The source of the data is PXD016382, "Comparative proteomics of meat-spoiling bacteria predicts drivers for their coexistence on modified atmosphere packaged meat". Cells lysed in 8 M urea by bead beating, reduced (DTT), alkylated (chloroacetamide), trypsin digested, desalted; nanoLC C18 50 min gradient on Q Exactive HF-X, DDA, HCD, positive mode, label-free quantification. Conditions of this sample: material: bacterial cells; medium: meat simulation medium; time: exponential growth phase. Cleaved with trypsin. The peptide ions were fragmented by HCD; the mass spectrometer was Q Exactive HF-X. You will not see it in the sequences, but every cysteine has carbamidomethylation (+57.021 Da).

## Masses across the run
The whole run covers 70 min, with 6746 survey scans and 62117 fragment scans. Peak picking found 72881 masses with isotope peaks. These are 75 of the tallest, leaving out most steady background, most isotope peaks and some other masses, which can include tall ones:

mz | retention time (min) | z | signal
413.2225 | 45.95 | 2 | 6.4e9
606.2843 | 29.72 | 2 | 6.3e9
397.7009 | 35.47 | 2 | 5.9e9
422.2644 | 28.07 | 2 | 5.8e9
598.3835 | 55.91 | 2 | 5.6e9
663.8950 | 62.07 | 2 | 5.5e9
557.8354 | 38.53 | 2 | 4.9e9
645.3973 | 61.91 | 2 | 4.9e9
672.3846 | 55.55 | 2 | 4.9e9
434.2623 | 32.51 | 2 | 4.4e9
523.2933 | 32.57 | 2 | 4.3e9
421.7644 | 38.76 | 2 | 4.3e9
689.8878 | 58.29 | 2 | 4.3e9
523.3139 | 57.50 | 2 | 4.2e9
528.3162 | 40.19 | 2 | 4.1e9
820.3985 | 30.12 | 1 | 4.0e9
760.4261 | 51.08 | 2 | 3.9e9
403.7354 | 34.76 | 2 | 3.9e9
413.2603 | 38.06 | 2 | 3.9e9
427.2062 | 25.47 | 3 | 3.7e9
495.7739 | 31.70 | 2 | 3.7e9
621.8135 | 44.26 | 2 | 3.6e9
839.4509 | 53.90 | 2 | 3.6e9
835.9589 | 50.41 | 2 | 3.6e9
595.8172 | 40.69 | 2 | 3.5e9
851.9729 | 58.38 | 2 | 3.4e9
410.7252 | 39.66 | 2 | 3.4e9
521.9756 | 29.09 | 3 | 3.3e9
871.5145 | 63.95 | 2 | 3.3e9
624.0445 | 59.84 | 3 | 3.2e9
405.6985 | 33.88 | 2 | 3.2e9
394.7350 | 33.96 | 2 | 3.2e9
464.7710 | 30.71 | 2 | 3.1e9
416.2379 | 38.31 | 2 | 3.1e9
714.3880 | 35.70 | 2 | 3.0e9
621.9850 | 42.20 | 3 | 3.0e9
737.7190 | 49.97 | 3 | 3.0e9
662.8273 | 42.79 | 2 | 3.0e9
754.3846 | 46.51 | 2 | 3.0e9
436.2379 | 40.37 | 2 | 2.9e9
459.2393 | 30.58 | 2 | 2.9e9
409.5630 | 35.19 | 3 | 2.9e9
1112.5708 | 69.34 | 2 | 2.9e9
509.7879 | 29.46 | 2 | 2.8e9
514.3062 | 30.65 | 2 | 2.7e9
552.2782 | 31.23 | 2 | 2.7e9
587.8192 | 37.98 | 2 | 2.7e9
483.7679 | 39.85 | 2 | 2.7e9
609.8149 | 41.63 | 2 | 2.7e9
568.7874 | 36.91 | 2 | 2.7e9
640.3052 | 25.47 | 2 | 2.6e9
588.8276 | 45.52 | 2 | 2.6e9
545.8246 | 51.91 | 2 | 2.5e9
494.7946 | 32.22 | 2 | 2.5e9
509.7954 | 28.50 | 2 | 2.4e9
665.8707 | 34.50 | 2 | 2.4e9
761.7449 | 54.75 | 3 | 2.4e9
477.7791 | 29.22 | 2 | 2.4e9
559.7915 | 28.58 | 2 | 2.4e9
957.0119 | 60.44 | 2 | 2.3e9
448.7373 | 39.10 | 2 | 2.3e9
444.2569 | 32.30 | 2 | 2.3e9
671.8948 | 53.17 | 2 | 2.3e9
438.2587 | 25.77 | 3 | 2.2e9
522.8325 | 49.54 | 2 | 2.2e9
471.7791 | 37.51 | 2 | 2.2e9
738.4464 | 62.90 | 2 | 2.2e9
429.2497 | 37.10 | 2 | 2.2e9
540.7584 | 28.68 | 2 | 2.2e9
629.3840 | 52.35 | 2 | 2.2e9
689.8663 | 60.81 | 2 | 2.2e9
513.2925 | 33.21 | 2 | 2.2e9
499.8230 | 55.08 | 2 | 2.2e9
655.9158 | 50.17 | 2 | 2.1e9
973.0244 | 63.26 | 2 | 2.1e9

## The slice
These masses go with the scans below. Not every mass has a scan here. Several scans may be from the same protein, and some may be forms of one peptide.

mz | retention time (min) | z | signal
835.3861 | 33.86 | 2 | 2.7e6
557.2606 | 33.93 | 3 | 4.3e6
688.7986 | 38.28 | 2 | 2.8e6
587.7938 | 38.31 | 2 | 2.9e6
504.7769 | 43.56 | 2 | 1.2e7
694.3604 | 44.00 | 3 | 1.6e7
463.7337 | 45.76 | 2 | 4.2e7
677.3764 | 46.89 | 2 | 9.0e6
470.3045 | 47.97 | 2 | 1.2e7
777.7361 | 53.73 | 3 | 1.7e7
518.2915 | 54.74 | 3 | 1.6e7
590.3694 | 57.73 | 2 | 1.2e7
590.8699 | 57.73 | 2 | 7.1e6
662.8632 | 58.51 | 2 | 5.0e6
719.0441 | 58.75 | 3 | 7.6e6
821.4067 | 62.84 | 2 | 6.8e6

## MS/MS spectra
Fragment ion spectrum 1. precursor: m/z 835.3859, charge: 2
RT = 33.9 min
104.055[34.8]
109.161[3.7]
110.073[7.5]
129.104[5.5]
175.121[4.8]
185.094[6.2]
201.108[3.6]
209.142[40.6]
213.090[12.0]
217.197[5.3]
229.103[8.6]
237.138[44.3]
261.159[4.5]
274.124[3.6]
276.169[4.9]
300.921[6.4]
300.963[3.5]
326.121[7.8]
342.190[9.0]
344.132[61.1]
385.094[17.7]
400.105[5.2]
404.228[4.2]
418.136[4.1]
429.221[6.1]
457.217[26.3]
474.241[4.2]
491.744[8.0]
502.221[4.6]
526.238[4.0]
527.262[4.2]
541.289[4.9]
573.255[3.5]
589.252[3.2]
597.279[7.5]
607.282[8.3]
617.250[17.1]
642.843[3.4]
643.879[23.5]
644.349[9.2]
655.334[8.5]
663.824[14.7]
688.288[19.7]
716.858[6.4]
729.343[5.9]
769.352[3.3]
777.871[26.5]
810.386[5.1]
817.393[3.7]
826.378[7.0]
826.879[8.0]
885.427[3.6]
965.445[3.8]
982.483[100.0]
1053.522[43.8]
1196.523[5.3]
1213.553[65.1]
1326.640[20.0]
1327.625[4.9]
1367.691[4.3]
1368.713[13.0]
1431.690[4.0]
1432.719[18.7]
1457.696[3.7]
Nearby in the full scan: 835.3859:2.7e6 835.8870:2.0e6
Interpreted peaks: 175.121: y1, 276.169: y2, 404.228: y3, 541.289: y4, 655.334: y5, 885.427: y7, 982.483: y8, 491.744: y8++, 1053.522: y9, 527.262: y9++, 1213.553: y10, 607.282: y10++, 1326.640: y11, 663.824: y11++, 729.343: y12++, 777.871: y13++, 213.090: b2, 344.132: b3, 457.217: b4, 617.250: b5, 688.288: b6, 1196.523: y10-NH3, 769.352: y13-NH3++, 326.121: b3-H2O, 185.094: a2, 429.221: a4, 589.252: a5, 826.378: precursor-H2O++, 826.879: precursor-NH3++, 201.108: int(PM-CO), 229.103: int(PM), 274.124: int(LC), 342.190: int(PML), 502.221: int(PMLC), 573.255: int(PMLCA), 104.055: M immonium, 110.073: H immonium
Candidates, best first:
#1 DPMLCAPTENHQTR	0.99
Protein: Beta-lactamase-related domain-containing protein (CKN69_01265, A0A7Z8D1U5)

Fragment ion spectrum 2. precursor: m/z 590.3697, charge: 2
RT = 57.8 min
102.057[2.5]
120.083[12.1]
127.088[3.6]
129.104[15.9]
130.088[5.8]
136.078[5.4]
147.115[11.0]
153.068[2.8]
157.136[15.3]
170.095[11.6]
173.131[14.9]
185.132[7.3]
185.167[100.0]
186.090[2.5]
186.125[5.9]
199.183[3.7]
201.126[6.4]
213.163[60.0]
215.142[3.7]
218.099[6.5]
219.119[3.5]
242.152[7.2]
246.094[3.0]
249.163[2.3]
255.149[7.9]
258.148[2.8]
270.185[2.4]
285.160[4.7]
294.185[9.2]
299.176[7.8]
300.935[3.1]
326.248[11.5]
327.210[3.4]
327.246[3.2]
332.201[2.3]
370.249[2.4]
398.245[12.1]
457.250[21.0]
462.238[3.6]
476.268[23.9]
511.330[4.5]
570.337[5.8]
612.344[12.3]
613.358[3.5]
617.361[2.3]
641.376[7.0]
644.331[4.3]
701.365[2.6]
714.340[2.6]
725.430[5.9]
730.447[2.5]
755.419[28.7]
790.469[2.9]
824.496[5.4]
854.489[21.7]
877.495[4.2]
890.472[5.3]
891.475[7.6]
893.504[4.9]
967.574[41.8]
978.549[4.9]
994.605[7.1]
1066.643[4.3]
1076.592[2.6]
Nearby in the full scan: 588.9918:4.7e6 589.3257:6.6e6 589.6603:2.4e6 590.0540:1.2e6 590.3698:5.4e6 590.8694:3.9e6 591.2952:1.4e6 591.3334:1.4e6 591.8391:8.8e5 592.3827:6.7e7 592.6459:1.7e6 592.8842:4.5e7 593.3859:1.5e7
Interpreted peaks: 147.115: y1, 725.430: y6, 854.489: y7, 967.574: y8, 213.163: b2, 326.248: b3, 129.104: y1-H2O, 130.088: y1-NH3, 185.167: a2, 242.152: int(QL), 102.057: E immonium
Candidates, best first:
#1 VLIEQLIHSK	0.30
Protein: Uncharacterized protein (BTBSAS_420001, A0A2X0QU24, Brochothrix thermosphacta), if the peptide is right

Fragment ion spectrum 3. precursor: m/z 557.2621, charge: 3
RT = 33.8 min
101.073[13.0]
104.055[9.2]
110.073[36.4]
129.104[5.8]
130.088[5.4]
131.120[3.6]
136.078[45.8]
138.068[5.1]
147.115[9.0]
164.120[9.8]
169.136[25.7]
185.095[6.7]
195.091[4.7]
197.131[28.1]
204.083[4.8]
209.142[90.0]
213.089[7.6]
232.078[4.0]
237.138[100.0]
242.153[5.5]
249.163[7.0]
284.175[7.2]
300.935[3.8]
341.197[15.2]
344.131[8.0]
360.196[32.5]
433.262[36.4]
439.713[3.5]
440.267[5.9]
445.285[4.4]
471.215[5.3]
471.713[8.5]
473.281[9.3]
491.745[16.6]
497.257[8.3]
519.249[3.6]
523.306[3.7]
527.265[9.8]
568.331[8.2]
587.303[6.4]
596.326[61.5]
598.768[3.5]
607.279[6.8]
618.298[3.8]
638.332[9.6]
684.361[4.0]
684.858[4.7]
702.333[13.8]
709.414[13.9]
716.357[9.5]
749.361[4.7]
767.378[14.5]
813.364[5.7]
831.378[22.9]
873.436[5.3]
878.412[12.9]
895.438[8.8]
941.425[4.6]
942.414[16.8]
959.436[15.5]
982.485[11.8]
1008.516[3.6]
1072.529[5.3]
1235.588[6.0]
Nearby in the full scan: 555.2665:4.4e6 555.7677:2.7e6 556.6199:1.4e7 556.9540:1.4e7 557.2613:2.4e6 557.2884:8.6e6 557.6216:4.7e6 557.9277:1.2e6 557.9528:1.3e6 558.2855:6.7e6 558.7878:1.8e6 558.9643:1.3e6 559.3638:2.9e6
The same neutral mass as scan 1, in a different charge state and at about the same time. Recurring here: scan 1's b2, b3, y8, y8++, y9++ and y10++.
Interpreted peaks: 982.485: y8, 491.745: y8++, 527.265: y9++, 607.279: y10++, 213.089: b2, 344.131: b3, 598.768: y10-NH3++, 185.095: a2, 101.073: Q immonium, 104.055: M immonium, 110.073: H immonium
Candidates, best first:
#1 DPMLCAPTENHQTR	0.90
Protein: Beta-lactamase-related domain-containing protein (CKN69_01265, A0A7Z8D1U5)
Probably co-isolated: HVPVYIQEDM[Oxidation]VGHK (3+), giving 147.115: y1, 237.138: b2, 284.175: y2, 341.197: y3, 433.262: b4, 440.267: y4, 587.303: y5, 596.326: b5, 702.333: y6, 709.414: b6, 831.378: y7, 959.436: y8, 1072.529: y9, 1235.588: y10

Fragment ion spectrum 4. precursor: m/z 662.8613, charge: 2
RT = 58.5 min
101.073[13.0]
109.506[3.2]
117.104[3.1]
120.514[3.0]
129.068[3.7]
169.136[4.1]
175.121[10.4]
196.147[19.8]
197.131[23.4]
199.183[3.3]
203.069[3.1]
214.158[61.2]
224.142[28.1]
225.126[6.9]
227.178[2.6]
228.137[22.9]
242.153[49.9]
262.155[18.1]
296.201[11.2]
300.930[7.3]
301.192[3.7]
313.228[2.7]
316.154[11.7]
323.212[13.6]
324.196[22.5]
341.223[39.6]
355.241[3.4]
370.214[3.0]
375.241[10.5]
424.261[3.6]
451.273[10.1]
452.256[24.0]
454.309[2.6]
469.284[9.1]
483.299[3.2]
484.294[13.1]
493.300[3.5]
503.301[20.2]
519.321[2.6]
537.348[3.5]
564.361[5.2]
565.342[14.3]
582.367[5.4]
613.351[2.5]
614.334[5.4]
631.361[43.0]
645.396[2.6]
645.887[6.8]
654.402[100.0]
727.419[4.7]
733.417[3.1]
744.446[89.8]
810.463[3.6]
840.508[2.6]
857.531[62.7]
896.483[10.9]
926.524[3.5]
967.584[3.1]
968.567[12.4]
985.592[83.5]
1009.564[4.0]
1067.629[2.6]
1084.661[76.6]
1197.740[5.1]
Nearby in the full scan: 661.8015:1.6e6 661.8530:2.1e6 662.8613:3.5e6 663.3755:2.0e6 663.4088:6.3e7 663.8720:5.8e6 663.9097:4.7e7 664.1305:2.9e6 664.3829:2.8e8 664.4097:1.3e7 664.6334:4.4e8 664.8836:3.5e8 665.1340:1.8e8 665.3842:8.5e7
Interpreted peaks: 519.321: y5, 733.417: y7, 896.483: y8, 1009.564: y9, 203.069: b2, 316.154: b3
Candidates, best first:
#1 SDLLYDVASLTK	0.90
Protein: Beta-lactamase-related domain-containing protein (CKN69_01265, A0A7Z8D1U5)

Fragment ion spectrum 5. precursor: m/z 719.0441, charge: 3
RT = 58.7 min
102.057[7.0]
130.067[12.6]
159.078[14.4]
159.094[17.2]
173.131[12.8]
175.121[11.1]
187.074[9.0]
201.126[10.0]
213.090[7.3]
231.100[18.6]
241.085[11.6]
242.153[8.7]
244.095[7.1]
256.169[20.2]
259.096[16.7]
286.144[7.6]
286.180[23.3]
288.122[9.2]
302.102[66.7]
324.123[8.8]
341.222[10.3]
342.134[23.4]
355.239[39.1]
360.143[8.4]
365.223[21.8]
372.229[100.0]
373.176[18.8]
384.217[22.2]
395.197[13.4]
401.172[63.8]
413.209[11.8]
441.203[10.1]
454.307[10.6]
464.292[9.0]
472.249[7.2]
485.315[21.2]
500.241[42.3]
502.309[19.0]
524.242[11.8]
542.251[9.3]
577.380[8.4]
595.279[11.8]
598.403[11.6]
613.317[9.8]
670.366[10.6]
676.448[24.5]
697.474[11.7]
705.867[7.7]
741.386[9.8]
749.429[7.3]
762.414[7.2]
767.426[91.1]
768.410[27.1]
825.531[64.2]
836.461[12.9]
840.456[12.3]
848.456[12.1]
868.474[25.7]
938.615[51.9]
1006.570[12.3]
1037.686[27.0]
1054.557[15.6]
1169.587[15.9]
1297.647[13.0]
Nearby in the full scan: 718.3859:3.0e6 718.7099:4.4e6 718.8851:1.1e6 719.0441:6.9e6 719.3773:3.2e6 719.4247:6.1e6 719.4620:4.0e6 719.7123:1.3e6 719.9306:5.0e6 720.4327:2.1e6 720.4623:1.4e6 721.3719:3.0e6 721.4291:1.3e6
Interpreted peaks: 175.121: y1, 670.366: y6, 767.426: y7, 384.217: y7++, 868.474: y8, 1054.557: y9, 1169.587: y10, 1297.647: y11, 705.867: y12++, 762.414: y13++, 848.456: y15++, 259.096: b2, 360.143: b3, 241.085: b2-H2O, 342.134: b3-H2O, 441.203: b4-H2O, 542.251: b5-H2O, 102.057: a1, 231.100: a2, 286.144: int(TPS), 286.180: int(TAL), 355.239: int(LIQ), 159.094: W immonium
Candidates, best first:
#1 EETVTALIQDWTPSGTLHR as its M+1 isotope	0.99
Protein: Beta-lactamase-related domain-containing protein (CKN69_01265, A0A7Z8D1U5)

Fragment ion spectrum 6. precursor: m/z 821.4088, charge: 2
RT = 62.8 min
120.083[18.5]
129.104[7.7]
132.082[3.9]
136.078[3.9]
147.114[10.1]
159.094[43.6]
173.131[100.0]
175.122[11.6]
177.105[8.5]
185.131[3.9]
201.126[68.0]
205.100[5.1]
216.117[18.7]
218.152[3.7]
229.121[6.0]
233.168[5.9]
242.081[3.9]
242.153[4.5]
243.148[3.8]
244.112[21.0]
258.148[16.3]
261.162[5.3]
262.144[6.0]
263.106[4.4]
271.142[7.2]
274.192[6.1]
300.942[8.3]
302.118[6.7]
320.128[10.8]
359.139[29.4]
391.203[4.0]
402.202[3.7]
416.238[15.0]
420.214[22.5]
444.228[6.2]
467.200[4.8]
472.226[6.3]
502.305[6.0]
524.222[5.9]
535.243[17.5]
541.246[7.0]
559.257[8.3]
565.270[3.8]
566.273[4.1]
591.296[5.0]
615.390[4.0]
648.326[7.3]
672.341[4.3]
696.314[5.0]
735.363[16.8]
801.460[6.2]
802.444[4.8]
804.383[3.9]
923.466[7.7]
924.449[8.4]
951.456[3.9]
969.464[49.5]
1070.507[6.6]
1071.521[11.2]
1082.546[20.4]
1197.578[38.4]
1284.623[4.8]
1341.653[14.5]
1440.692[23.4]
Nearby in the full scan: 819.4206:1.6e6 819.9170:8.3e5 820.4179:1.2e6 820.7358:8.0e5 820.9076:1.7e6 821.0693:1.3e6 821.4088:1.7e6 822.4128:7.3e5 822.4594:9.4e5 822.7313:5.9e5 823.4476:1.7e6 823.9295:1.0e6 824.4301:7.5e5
Interpreted peaks: 147.114: y1, 262.144: y2, 420.214: y4, 535.243: y5, 648.326: y6, 735.363: y7, 969.464: y9, 1082.546: y10, 1197.578: y11, 1440.692: y13, 201.126: b2, 258.148: b3, 444.228: b4, 559.257: b5, 672.341: b6, 129.104: y1-H2O, 402.202: y4-H2O, 804.383: y8-H2O, 951.456: y9-H2O, 541.246: b5-H2O, 173.131: a2, 216.117: int(GW-CO), 229.121: int(DL), 233.168: int(LF-CO), 244.112: int(GW), 261.162: int(LF), 302.118: int(WD), 359.139: int(GWD), 472.226: int(LGWD), 120.083: F immonium, 159.094: W immonium
Candidates, best first:
#1 SLGWDLFSSIDGTDK as its M+1 isotope	0.99
Protein: Beta-lactamase-related domain-containing protein (CKN69_01265, A0A7Z8D1U5)

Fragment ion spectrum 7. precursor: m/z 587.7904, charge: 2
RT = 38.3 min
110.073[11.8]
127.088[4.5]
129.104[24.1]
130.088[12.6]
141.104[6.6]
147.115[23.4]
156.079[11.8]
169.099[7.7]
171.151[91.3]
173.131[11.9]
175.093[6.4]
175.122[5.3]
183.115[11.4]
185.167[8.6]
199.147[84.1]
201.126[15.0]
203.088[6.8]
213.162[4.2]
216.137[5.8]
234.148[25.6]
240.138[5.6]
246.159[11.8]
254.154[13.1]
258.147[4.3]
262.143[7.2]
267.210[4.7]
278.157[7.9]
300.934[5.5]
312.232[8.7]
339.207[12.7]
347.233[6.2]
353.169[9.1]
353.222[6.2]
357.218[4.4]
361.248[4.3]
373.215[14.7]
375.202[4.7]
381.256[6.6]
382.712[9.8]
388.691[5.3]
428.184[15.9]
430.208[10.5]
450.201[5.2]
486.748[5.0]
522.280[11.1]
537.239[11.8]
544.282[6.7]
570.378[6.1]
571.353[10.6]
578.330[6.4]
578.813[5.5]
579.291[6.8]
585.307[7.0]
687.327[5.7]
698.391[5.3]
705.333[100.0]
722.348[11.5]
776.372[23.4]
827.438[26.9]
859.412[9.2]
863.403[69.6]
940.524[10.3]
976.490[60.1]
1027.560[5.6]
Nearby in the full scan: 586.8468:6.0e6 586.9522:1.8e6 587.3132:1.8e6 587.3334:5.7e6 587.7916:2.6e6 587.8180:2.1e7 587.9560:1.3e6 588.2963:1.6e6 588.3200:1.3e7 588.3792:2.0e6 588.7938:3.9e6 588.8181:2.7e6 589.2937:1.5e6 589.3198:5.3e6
Interpreted peaks: 147.115: y1, 262.143: y2, 722.348: y6, 859.412: y7, 430.208: y7++, 486.748: y8++, 203.088: b2, 129.104: y1-H2O, 130.088: y1-NH3, 175.093: a2, 110.073: H immonium
Candidates, best first:
#1 AMIHSLMEDK	0.80
Protein: Beta-lactamase-related domain-containing protein (CKN69_01265, A0A7Z8D1U5), if the peptide is right
Probably co-isolated: VVISAPASGDMK (2+), giving 199.147: b2, 278.157: y2, 312.232: b3, 537.239: y5, 705.333: y7, 776.372: y8, 863.403: y9, 976.490: y10

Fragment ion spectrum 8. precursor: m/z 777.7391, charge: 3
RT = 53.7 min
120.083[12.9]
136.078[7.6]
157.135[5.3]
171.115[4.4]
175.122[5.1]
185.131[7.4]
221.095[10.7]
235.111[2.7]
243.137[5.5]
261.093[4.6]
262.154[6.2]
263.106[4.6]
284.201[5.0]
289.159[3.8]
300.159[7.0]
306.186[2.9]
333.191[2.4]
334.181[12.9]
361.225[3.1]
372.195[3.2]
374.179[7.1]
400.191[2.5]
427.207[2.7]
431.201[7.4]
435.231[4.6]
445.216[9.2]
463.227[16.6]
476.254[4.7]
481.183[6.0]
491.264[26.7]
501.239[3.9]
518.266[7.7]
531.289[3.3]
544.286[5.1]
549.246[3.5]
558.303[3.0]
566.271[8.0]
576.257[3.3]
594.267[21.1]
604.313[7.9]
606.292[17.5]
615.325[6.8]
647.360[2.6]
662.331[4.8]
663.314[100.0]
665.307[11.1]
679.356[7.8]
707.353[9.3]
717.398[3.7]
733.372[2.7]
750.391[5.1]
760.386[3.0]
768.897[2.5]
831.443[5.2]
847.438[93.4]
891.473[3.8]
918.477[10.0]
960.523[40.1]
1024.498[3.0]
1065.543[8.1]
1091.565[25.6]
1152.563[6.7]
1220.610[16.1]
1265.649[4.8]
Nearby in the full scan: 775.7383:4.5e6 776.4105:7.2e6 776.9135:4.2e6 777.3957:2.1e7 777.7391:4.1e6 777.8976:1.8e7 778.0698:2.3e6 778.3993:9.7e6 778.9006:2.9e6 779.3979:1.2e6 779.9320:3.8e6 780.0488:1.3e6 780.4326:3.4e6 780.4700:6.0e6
Interpreted peaks: 175.122: y1, 262.154: y2, 361.225: y3, 476.254: y4, 604.313: y5, 717.398: y6, 831.443: y7, 918.477: y8, 1065.543: y9, 185.131: b2, 284.201: b3, 1024.498: b10, 1152.563: b12, 1265.649: b13, 157.135: a2, 120.083: F immonium
Candidates, best first:
#1 ALVLGEHCGSAGLFSNLQDVSR as its M+1 isotope	0.90
Protein: Beta-lactamase-related domain-containing protein (CKN69_01265, A0A7Z8D1U5)

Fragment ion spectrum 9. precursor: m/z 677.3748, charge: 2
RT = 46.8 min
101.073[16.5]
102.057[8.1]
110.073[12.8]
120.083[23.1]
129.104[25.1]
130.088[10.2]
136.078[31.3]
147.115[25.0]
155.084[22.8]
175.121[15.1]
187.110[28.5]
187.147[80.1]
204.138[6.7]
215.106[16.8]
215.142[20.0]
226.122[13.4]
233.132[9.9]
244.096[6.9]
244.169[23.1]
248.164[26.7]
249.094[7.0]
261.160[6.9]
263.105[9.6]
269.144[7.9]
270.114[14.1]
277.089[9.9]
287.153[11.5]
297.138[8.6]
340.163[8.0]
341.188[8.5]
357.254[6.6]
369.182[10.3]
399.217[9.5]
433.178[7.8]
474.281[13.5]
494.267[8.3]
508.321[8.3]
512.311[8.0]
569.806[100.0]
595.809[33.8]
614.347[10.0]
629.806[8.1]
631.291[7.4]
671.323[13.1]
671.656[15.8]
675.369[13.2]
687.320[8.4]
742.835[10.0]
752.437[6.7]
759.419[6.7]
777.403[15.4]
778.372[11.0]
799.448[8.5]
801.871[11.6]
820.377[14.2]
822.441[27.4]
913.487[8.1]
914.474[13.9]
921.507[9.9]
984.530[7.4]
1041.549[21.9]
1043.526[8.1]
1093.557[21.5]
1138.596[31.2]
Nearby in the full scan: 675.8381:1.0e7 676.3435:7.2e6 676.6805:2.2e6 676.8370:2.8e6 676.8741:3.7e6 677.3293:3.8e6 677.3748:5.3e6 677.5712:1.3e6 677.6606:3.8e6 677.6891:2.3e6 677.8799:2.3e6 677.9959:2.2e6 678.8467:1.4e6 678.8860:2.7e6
Interpreted peaks: 147.115: y1, 248.164: y2, 508.321: y4, 799.448: y6, 913.487: y7, 984.530: y8, 1041.549: y9, 1138.596: y10, 569.806: y10++, 215.142: b2, 129.104: y1-H2O, 130.088: y1-NH3, 187.147: a2, 226.122: int(PGA), 340.163: int(PGAN), 631.291: int(PGANYQ), 101.073: Q immonium, 120.083: F immonium, 136.078: Y immonium
Candidates, best first:
#1 TIPGANYQFITK as its M+1 isotope	0.99
Protein: Beta-lactamase-related domain-containing protein (CKN69_01265, A0A7Z8D1U5)

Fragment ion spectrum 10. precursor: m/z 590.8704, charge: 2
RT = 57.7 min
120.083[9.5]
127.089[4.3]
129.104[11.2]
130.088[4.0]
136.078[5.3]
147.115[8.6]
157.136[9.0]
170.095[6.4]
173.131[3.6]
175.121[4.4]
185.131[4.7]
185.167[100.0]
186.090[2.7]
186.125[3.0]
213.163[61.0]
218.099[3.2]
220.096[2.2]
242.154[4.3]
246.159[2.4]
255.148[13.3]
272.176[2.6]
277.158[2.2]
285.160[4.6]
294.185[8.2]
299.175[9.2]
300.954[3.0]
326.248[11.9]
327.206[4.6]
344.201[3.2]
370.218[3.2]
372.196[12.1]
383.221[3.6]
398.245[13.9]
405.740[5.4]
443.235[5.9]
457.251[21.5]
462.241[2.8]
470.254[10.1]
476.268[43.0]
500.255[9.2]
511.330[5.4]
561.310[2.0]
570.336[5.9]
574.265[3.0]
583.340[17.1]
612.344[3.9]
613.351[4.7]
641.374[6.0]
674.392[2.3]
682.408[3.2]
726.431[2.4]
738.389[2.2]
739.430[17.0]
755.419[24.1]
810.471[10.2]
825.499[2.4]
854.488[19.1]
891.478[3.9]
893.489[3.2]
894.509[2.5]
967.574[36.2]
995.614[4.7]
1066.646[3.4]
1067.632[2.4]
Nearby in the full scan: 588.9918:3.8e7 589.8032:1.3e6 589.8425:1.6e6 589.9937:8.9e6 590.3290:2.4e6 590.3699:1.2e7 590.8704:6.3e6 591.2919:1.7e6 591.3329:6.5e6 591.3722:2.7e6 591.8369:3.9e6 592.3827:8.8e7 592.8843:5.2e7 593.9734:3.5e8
Interpreted peaks: 147.115: y1, 854.488: y7, 967.574: y8, 213.163: b2, 326.248: b3, 129.104: y1-H2O, 130.088: y1-NH3, 185.167: a2, 242.154: int(QL)
Candidates, best first:
#1 VLIEQLIHSK as its M+1 isotope	0.25
Protein: Uncharacterized protein (BTBSAS_420001, A0A2X0QU24, Brochothrix thermosphacta), if the peptide is right

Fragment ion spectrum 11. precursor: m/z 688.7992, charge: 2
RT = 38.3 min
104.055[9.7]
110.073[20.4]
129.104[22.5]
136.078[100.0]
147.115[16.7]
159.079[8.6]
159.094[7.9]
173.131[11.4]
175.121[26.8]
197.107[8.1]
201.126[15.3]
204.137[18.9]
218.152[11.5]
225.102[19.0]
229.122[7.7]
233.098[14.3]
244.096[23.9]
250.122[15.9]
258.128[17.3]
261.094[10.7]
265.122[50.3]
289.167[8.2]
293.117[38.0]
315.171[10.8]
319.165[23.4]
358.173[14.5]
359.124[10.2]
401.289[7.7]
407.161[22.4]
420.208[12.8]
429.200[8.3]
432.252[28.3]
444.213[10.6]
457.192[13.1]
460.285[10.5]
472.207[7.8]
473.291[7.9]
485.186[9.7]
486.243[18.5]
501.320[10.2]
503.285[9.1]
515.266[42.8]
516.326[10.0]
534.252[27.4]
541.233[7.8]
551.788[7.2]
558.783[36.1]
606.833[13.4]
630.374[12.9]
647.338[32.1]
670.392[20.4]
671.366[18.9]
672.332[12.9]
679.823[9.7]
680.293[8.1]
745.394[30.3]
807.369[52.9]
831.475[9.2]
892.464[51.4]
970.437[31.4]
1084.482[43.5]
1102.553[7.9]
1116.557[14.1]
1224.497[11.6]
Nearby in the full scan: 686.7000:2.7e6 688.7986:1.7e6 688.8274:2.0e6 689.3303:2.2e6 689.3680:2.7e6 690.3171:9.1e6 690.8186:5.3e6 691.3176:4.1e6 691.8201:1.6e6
Interpreted peaks: 175.121: y1, 420.208: y4, 534.252: y5, 647.338: y6, 807.369: y7, 970.437: y8, 1084.482: y9, 293.117: b2, 407.161: b3, 265.122: a2, 104.055: M immonium, 136.078: Y immonium
Candidates, best first:
#1 YENYCLNGGMR	0.99
Protein: Serine/threonine protein phosphatase (CKN69_05945, A0A7Z8D003)
Probably co-isolated: MESHFDEVINR (2+), giving 261.094: b2, 289.167: y2, 485.186: b4, 501.320: y4, 745.394: y6, 892.464: y7, 1116.557: y9

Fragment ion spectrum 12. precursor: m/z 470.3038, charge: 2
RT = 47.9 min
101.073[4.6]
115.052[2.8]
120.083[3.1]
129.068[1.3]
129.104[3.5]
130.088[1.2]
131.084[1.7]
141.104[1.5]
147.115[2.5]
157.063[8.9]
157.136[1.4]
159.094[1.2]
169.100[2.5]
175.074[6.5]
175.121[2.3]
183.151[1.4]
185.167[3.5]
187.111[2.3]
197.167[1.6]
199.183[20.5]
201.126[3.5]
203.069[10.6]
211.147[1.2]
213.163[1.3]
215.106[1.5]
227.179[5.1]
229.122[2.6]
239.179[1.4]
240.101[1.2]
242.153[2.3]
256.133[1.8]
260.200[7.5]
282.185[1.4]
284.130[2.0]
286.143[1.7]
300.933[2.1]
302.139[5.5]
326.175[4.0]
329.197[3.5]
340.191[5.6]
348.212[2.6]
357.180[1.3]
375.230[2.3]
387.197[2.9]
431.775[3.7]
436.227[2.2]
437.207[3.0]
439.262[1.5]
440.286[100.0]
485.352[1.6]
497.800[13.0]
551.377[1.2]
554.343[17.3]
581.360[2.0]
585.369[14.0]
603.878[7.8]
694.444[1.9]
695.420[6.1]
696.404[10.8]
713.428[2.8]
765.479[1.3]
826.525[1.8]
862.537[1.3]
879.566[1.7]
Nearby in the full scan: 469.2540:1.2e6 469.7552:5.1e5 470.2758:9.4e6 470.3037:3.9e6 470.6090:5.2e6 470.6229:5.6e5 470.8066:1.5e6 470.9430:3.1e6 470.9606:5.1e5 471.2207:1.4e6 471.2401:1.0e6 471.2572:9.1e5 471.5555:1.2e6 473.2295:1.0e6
Interpreted peaks: 147.115: y1, 260.200: y2, 375.230: y3, 585.369: y5, 713.428: y6, 227.179: b2, 129.104: y1-H2O, 130.088: y1-NH3, 695.420: y6-H2O, 696.404: y6-NH3, 348.212: y6-H2O++, 199.183: a2, 326.175: int(PLD), 439.262: int(PLDL), 101.073: Q immonium
Candidates, best first:
#1 IIQPLDLK	0.99
Protein: Beta-lactamase-related domain-containing protein (CKN69_01265, A0A7Z8D1U5)

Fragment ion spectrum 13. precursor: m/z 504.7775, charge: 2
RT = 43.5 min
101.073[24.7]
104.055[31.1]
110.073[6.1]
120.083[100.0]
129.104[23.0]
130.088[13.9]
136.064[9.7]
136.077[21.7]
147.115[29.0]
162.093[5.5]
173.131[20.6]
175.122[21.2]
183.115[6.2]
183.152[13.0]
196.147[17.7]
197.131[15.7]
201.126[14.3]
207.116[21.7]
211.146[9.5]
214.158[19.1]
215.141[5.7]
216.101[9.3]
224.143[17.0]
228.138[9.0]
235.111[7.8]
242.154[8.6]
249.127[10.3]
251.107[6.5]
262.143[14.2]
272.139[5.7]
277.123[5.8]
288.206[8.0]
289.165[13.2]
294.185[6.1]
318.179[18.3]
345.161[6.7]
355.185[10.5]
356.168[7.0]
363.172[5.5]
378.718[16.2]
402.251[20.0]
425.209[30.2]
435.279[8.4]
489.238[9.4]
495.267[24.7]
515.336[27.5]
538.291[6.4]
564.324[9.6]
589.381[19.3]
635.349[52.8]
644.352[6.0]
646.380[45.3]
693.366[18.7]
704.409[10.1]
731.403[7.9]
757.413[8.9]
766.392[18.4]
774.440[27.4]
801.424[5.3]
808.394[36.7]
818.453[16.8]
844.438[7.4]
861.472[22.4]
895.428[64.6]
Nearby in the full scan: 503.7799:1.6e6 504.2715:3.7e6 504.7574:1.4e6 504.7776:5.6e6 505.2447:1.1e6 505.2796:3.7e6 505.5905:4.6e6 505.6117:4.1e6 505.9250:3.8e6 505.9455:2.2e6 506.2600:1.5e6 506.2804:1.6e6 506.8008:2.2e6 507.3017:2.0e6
Interpreted peaks: 175.122: y1, 289.165: y2, 402.251: y3, 515.336: y4, 646.380: y5, 774.440: y6, 861.472: y7, 235.111: b2, 363.172: b3, 272.139: y2-NH3, 757.413: y6-NH3, 345.161: b3-H2O, 207.116: a2, 101.073: Q immonium, 104.055: M immonium, 120.083: F immonium
Candidates, best first:
#1 FSQMLLNR	0.99
Protein: a variant or close relative of Beta-lactamase-related domain-containing protein (CKN69_01265, A0A7Z8D1U5)

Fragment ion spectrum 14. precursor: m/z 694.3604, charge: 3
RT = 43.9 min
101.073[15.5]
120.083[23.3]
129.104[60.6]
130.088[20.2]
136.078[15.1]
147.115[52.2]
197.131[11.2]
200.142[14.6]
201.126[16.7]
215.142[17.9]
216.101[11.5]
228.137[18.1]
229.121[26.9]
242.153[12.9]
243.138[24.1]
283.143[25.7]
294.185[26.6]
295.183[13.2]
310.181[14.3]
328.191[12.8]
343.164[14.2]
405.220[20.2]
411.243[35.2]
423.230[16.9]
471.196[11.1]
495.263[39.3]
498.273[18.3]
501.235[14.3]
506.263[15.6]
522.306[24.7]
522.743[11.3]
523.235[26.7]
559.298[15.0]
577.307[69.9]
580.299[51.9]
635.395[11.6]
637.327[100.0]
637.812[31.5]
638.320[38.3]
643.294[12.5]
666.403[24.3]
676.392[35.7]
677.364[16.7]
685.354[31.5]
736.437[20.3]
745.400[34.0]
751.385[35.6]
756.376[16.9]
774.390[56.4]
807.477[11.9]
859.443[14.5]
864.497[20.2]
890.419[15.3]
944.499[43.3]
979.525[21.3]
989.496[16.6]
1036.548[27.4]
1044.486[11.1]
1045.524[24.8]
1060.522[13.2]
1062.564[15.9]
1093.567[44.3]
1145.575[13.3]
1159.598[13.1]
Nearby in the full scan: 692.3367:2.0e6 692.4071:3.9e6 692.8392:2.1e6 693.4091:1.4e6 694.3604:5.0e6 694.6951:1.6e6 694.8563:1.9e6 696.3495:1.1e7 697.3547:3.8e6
Interpreted peaks: -
Candidates, best first: unidentified

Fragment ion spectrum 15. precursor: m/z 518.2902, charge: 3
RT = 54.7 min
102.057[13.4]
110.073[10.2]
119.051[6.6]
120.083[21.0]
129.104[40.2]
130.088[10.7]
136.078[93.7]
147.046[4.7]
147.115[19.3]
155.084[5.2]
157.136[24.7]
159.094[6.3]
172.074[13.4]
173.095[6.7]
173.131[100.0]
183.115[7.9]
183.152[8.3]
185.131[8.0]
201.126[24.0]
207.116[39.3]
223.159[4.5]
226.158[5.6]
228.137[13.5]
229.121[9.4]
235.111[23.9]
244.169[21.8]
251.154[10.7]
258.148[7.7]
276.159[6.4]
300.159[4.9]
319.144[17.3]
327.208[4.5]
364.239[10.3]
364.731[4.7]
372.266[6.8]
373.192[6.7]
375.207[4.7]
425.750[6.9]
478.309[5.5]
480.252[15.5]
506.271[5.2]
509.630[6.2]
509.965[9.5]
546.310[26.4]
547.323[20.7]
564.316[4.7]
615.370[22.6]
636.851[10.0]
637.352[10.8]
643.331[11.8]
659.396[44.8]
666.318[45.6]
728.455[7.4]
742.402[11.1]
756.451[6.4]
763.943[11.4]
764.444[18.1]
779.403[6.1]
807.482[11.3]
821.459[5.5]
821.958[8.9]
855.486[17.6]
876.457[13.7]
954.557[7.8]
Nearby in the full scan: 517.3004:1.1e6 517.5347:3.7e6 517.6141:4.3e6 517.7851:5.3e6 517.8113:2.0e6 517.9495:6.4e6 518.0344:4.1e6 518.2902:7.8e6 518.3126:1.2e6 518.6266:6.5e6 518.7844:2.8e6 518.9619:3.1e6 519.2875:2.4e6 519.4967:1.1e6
Interpreted peaks: 147.115: y1, 276.159: y2, 480.252: y4, 666.318: y6, 779.403: y7, 876.457: y8, 564.316: b5, 129.104: y1-H2O, 130.088: y1-NH3, 258.148: y2-H2O, 546.310: b5-H2O, 659.396: b6-H2O, 756.451: b7-H2O, 102.057: a1, 173.095: a2, 300.159: int(IGE), 364.239: int(LLH), 110.073: H immonium, 120.083: F immonium
Candidates, best first:
#1 EALLHLPIGEGFEK	0.99
Protein: Beta-lactamase-related domain-containing protein (CKN69_01265, A0A7Z8D1U5)

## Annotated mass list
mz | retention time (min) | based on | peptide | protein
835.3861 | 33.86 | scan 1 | DPMLCAPTENHQTR | Beta-lactamase-related domain-containing protein (A0A7Z8D1U5)
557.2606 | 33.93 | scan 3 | DPMLCAPTENHQTR | Beta-lactamase-related domain-containing protein (A0A7Z8D1U5)
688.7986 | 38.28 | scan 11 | YENYCLNGGMR | Serine/threonine protein phosphatase (A0A7Z8D003)
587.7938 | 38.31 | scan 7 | AMIHSLMEDK (uncertain) | Beta-lactamase-related domain-containing protein (A0A7Z8D1U5), if the peptide is right
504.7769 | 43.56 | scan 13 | FSQMLLNR | a variant or close relative of Beta-lactamase-related domain-containing protein (A0A7Z8D1U5)
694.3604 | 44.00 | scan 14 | not assigned | -
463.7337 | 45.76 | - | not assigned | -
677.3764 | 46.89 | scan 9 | TIPGANYQFITK as its M+1 isotope | Beta-lactamase-related domain-containing protein (A0A7Z8D1U5)
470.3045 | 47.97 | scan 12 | IIQPLDLK | Beta-lactamase-related domain-containing protein (A0A7Z8D1U5)
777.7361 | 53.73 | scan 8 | ALVLGEHCGSAGLFSNLQDVSR as its M+1 isotope | Beta-lactamase-related domain-containing protein (A0A7Z8D1U5)
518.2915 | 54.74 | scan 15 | EALLHLPIGEGFEK | Beta-lactamase-related domain-containing protein (A0A7Z8D1U5)
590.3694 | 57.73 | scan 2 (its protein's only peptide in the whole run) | VLIEQLIHSK (only a guess) | Uncharacterized protein (A0A2X0QU24), if the peptide is right (rests on one peptide)
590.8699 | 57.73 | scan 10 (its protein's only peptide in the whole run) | VLIEQLIHSK as its M+1 isotope (only a guess) | Uncharacterized protein (A0A2X0QU24), if the peptide is right (rests on one peptide)
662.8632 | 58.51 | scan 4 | SDLLYDVASLTK | Beta-lactamase-related domain-containing protein (A0A7Z8D1U5)
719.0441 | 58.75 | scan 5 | EETVTALIQDWTPSGTLHR as its M+1 isotope | Beta-lactamase-related domain-containing protein (A0A7Z8D1U5)
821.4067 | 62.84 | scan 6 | SLGWDLFSSIDGTDK as its M+1 isotope | Beta-lactamase-related domain-containing protein (A0A7Z8D1U5)

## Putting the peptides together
- Scans 1, 3, 4, 5, 6, 8, 9, 12, 13 and 15: 9 peptides of Beta-lactamase-related domain-containing protein (CKN69_01265, A0A7Z8D1U5) or of its close relatives. Scan 7 may belong here too.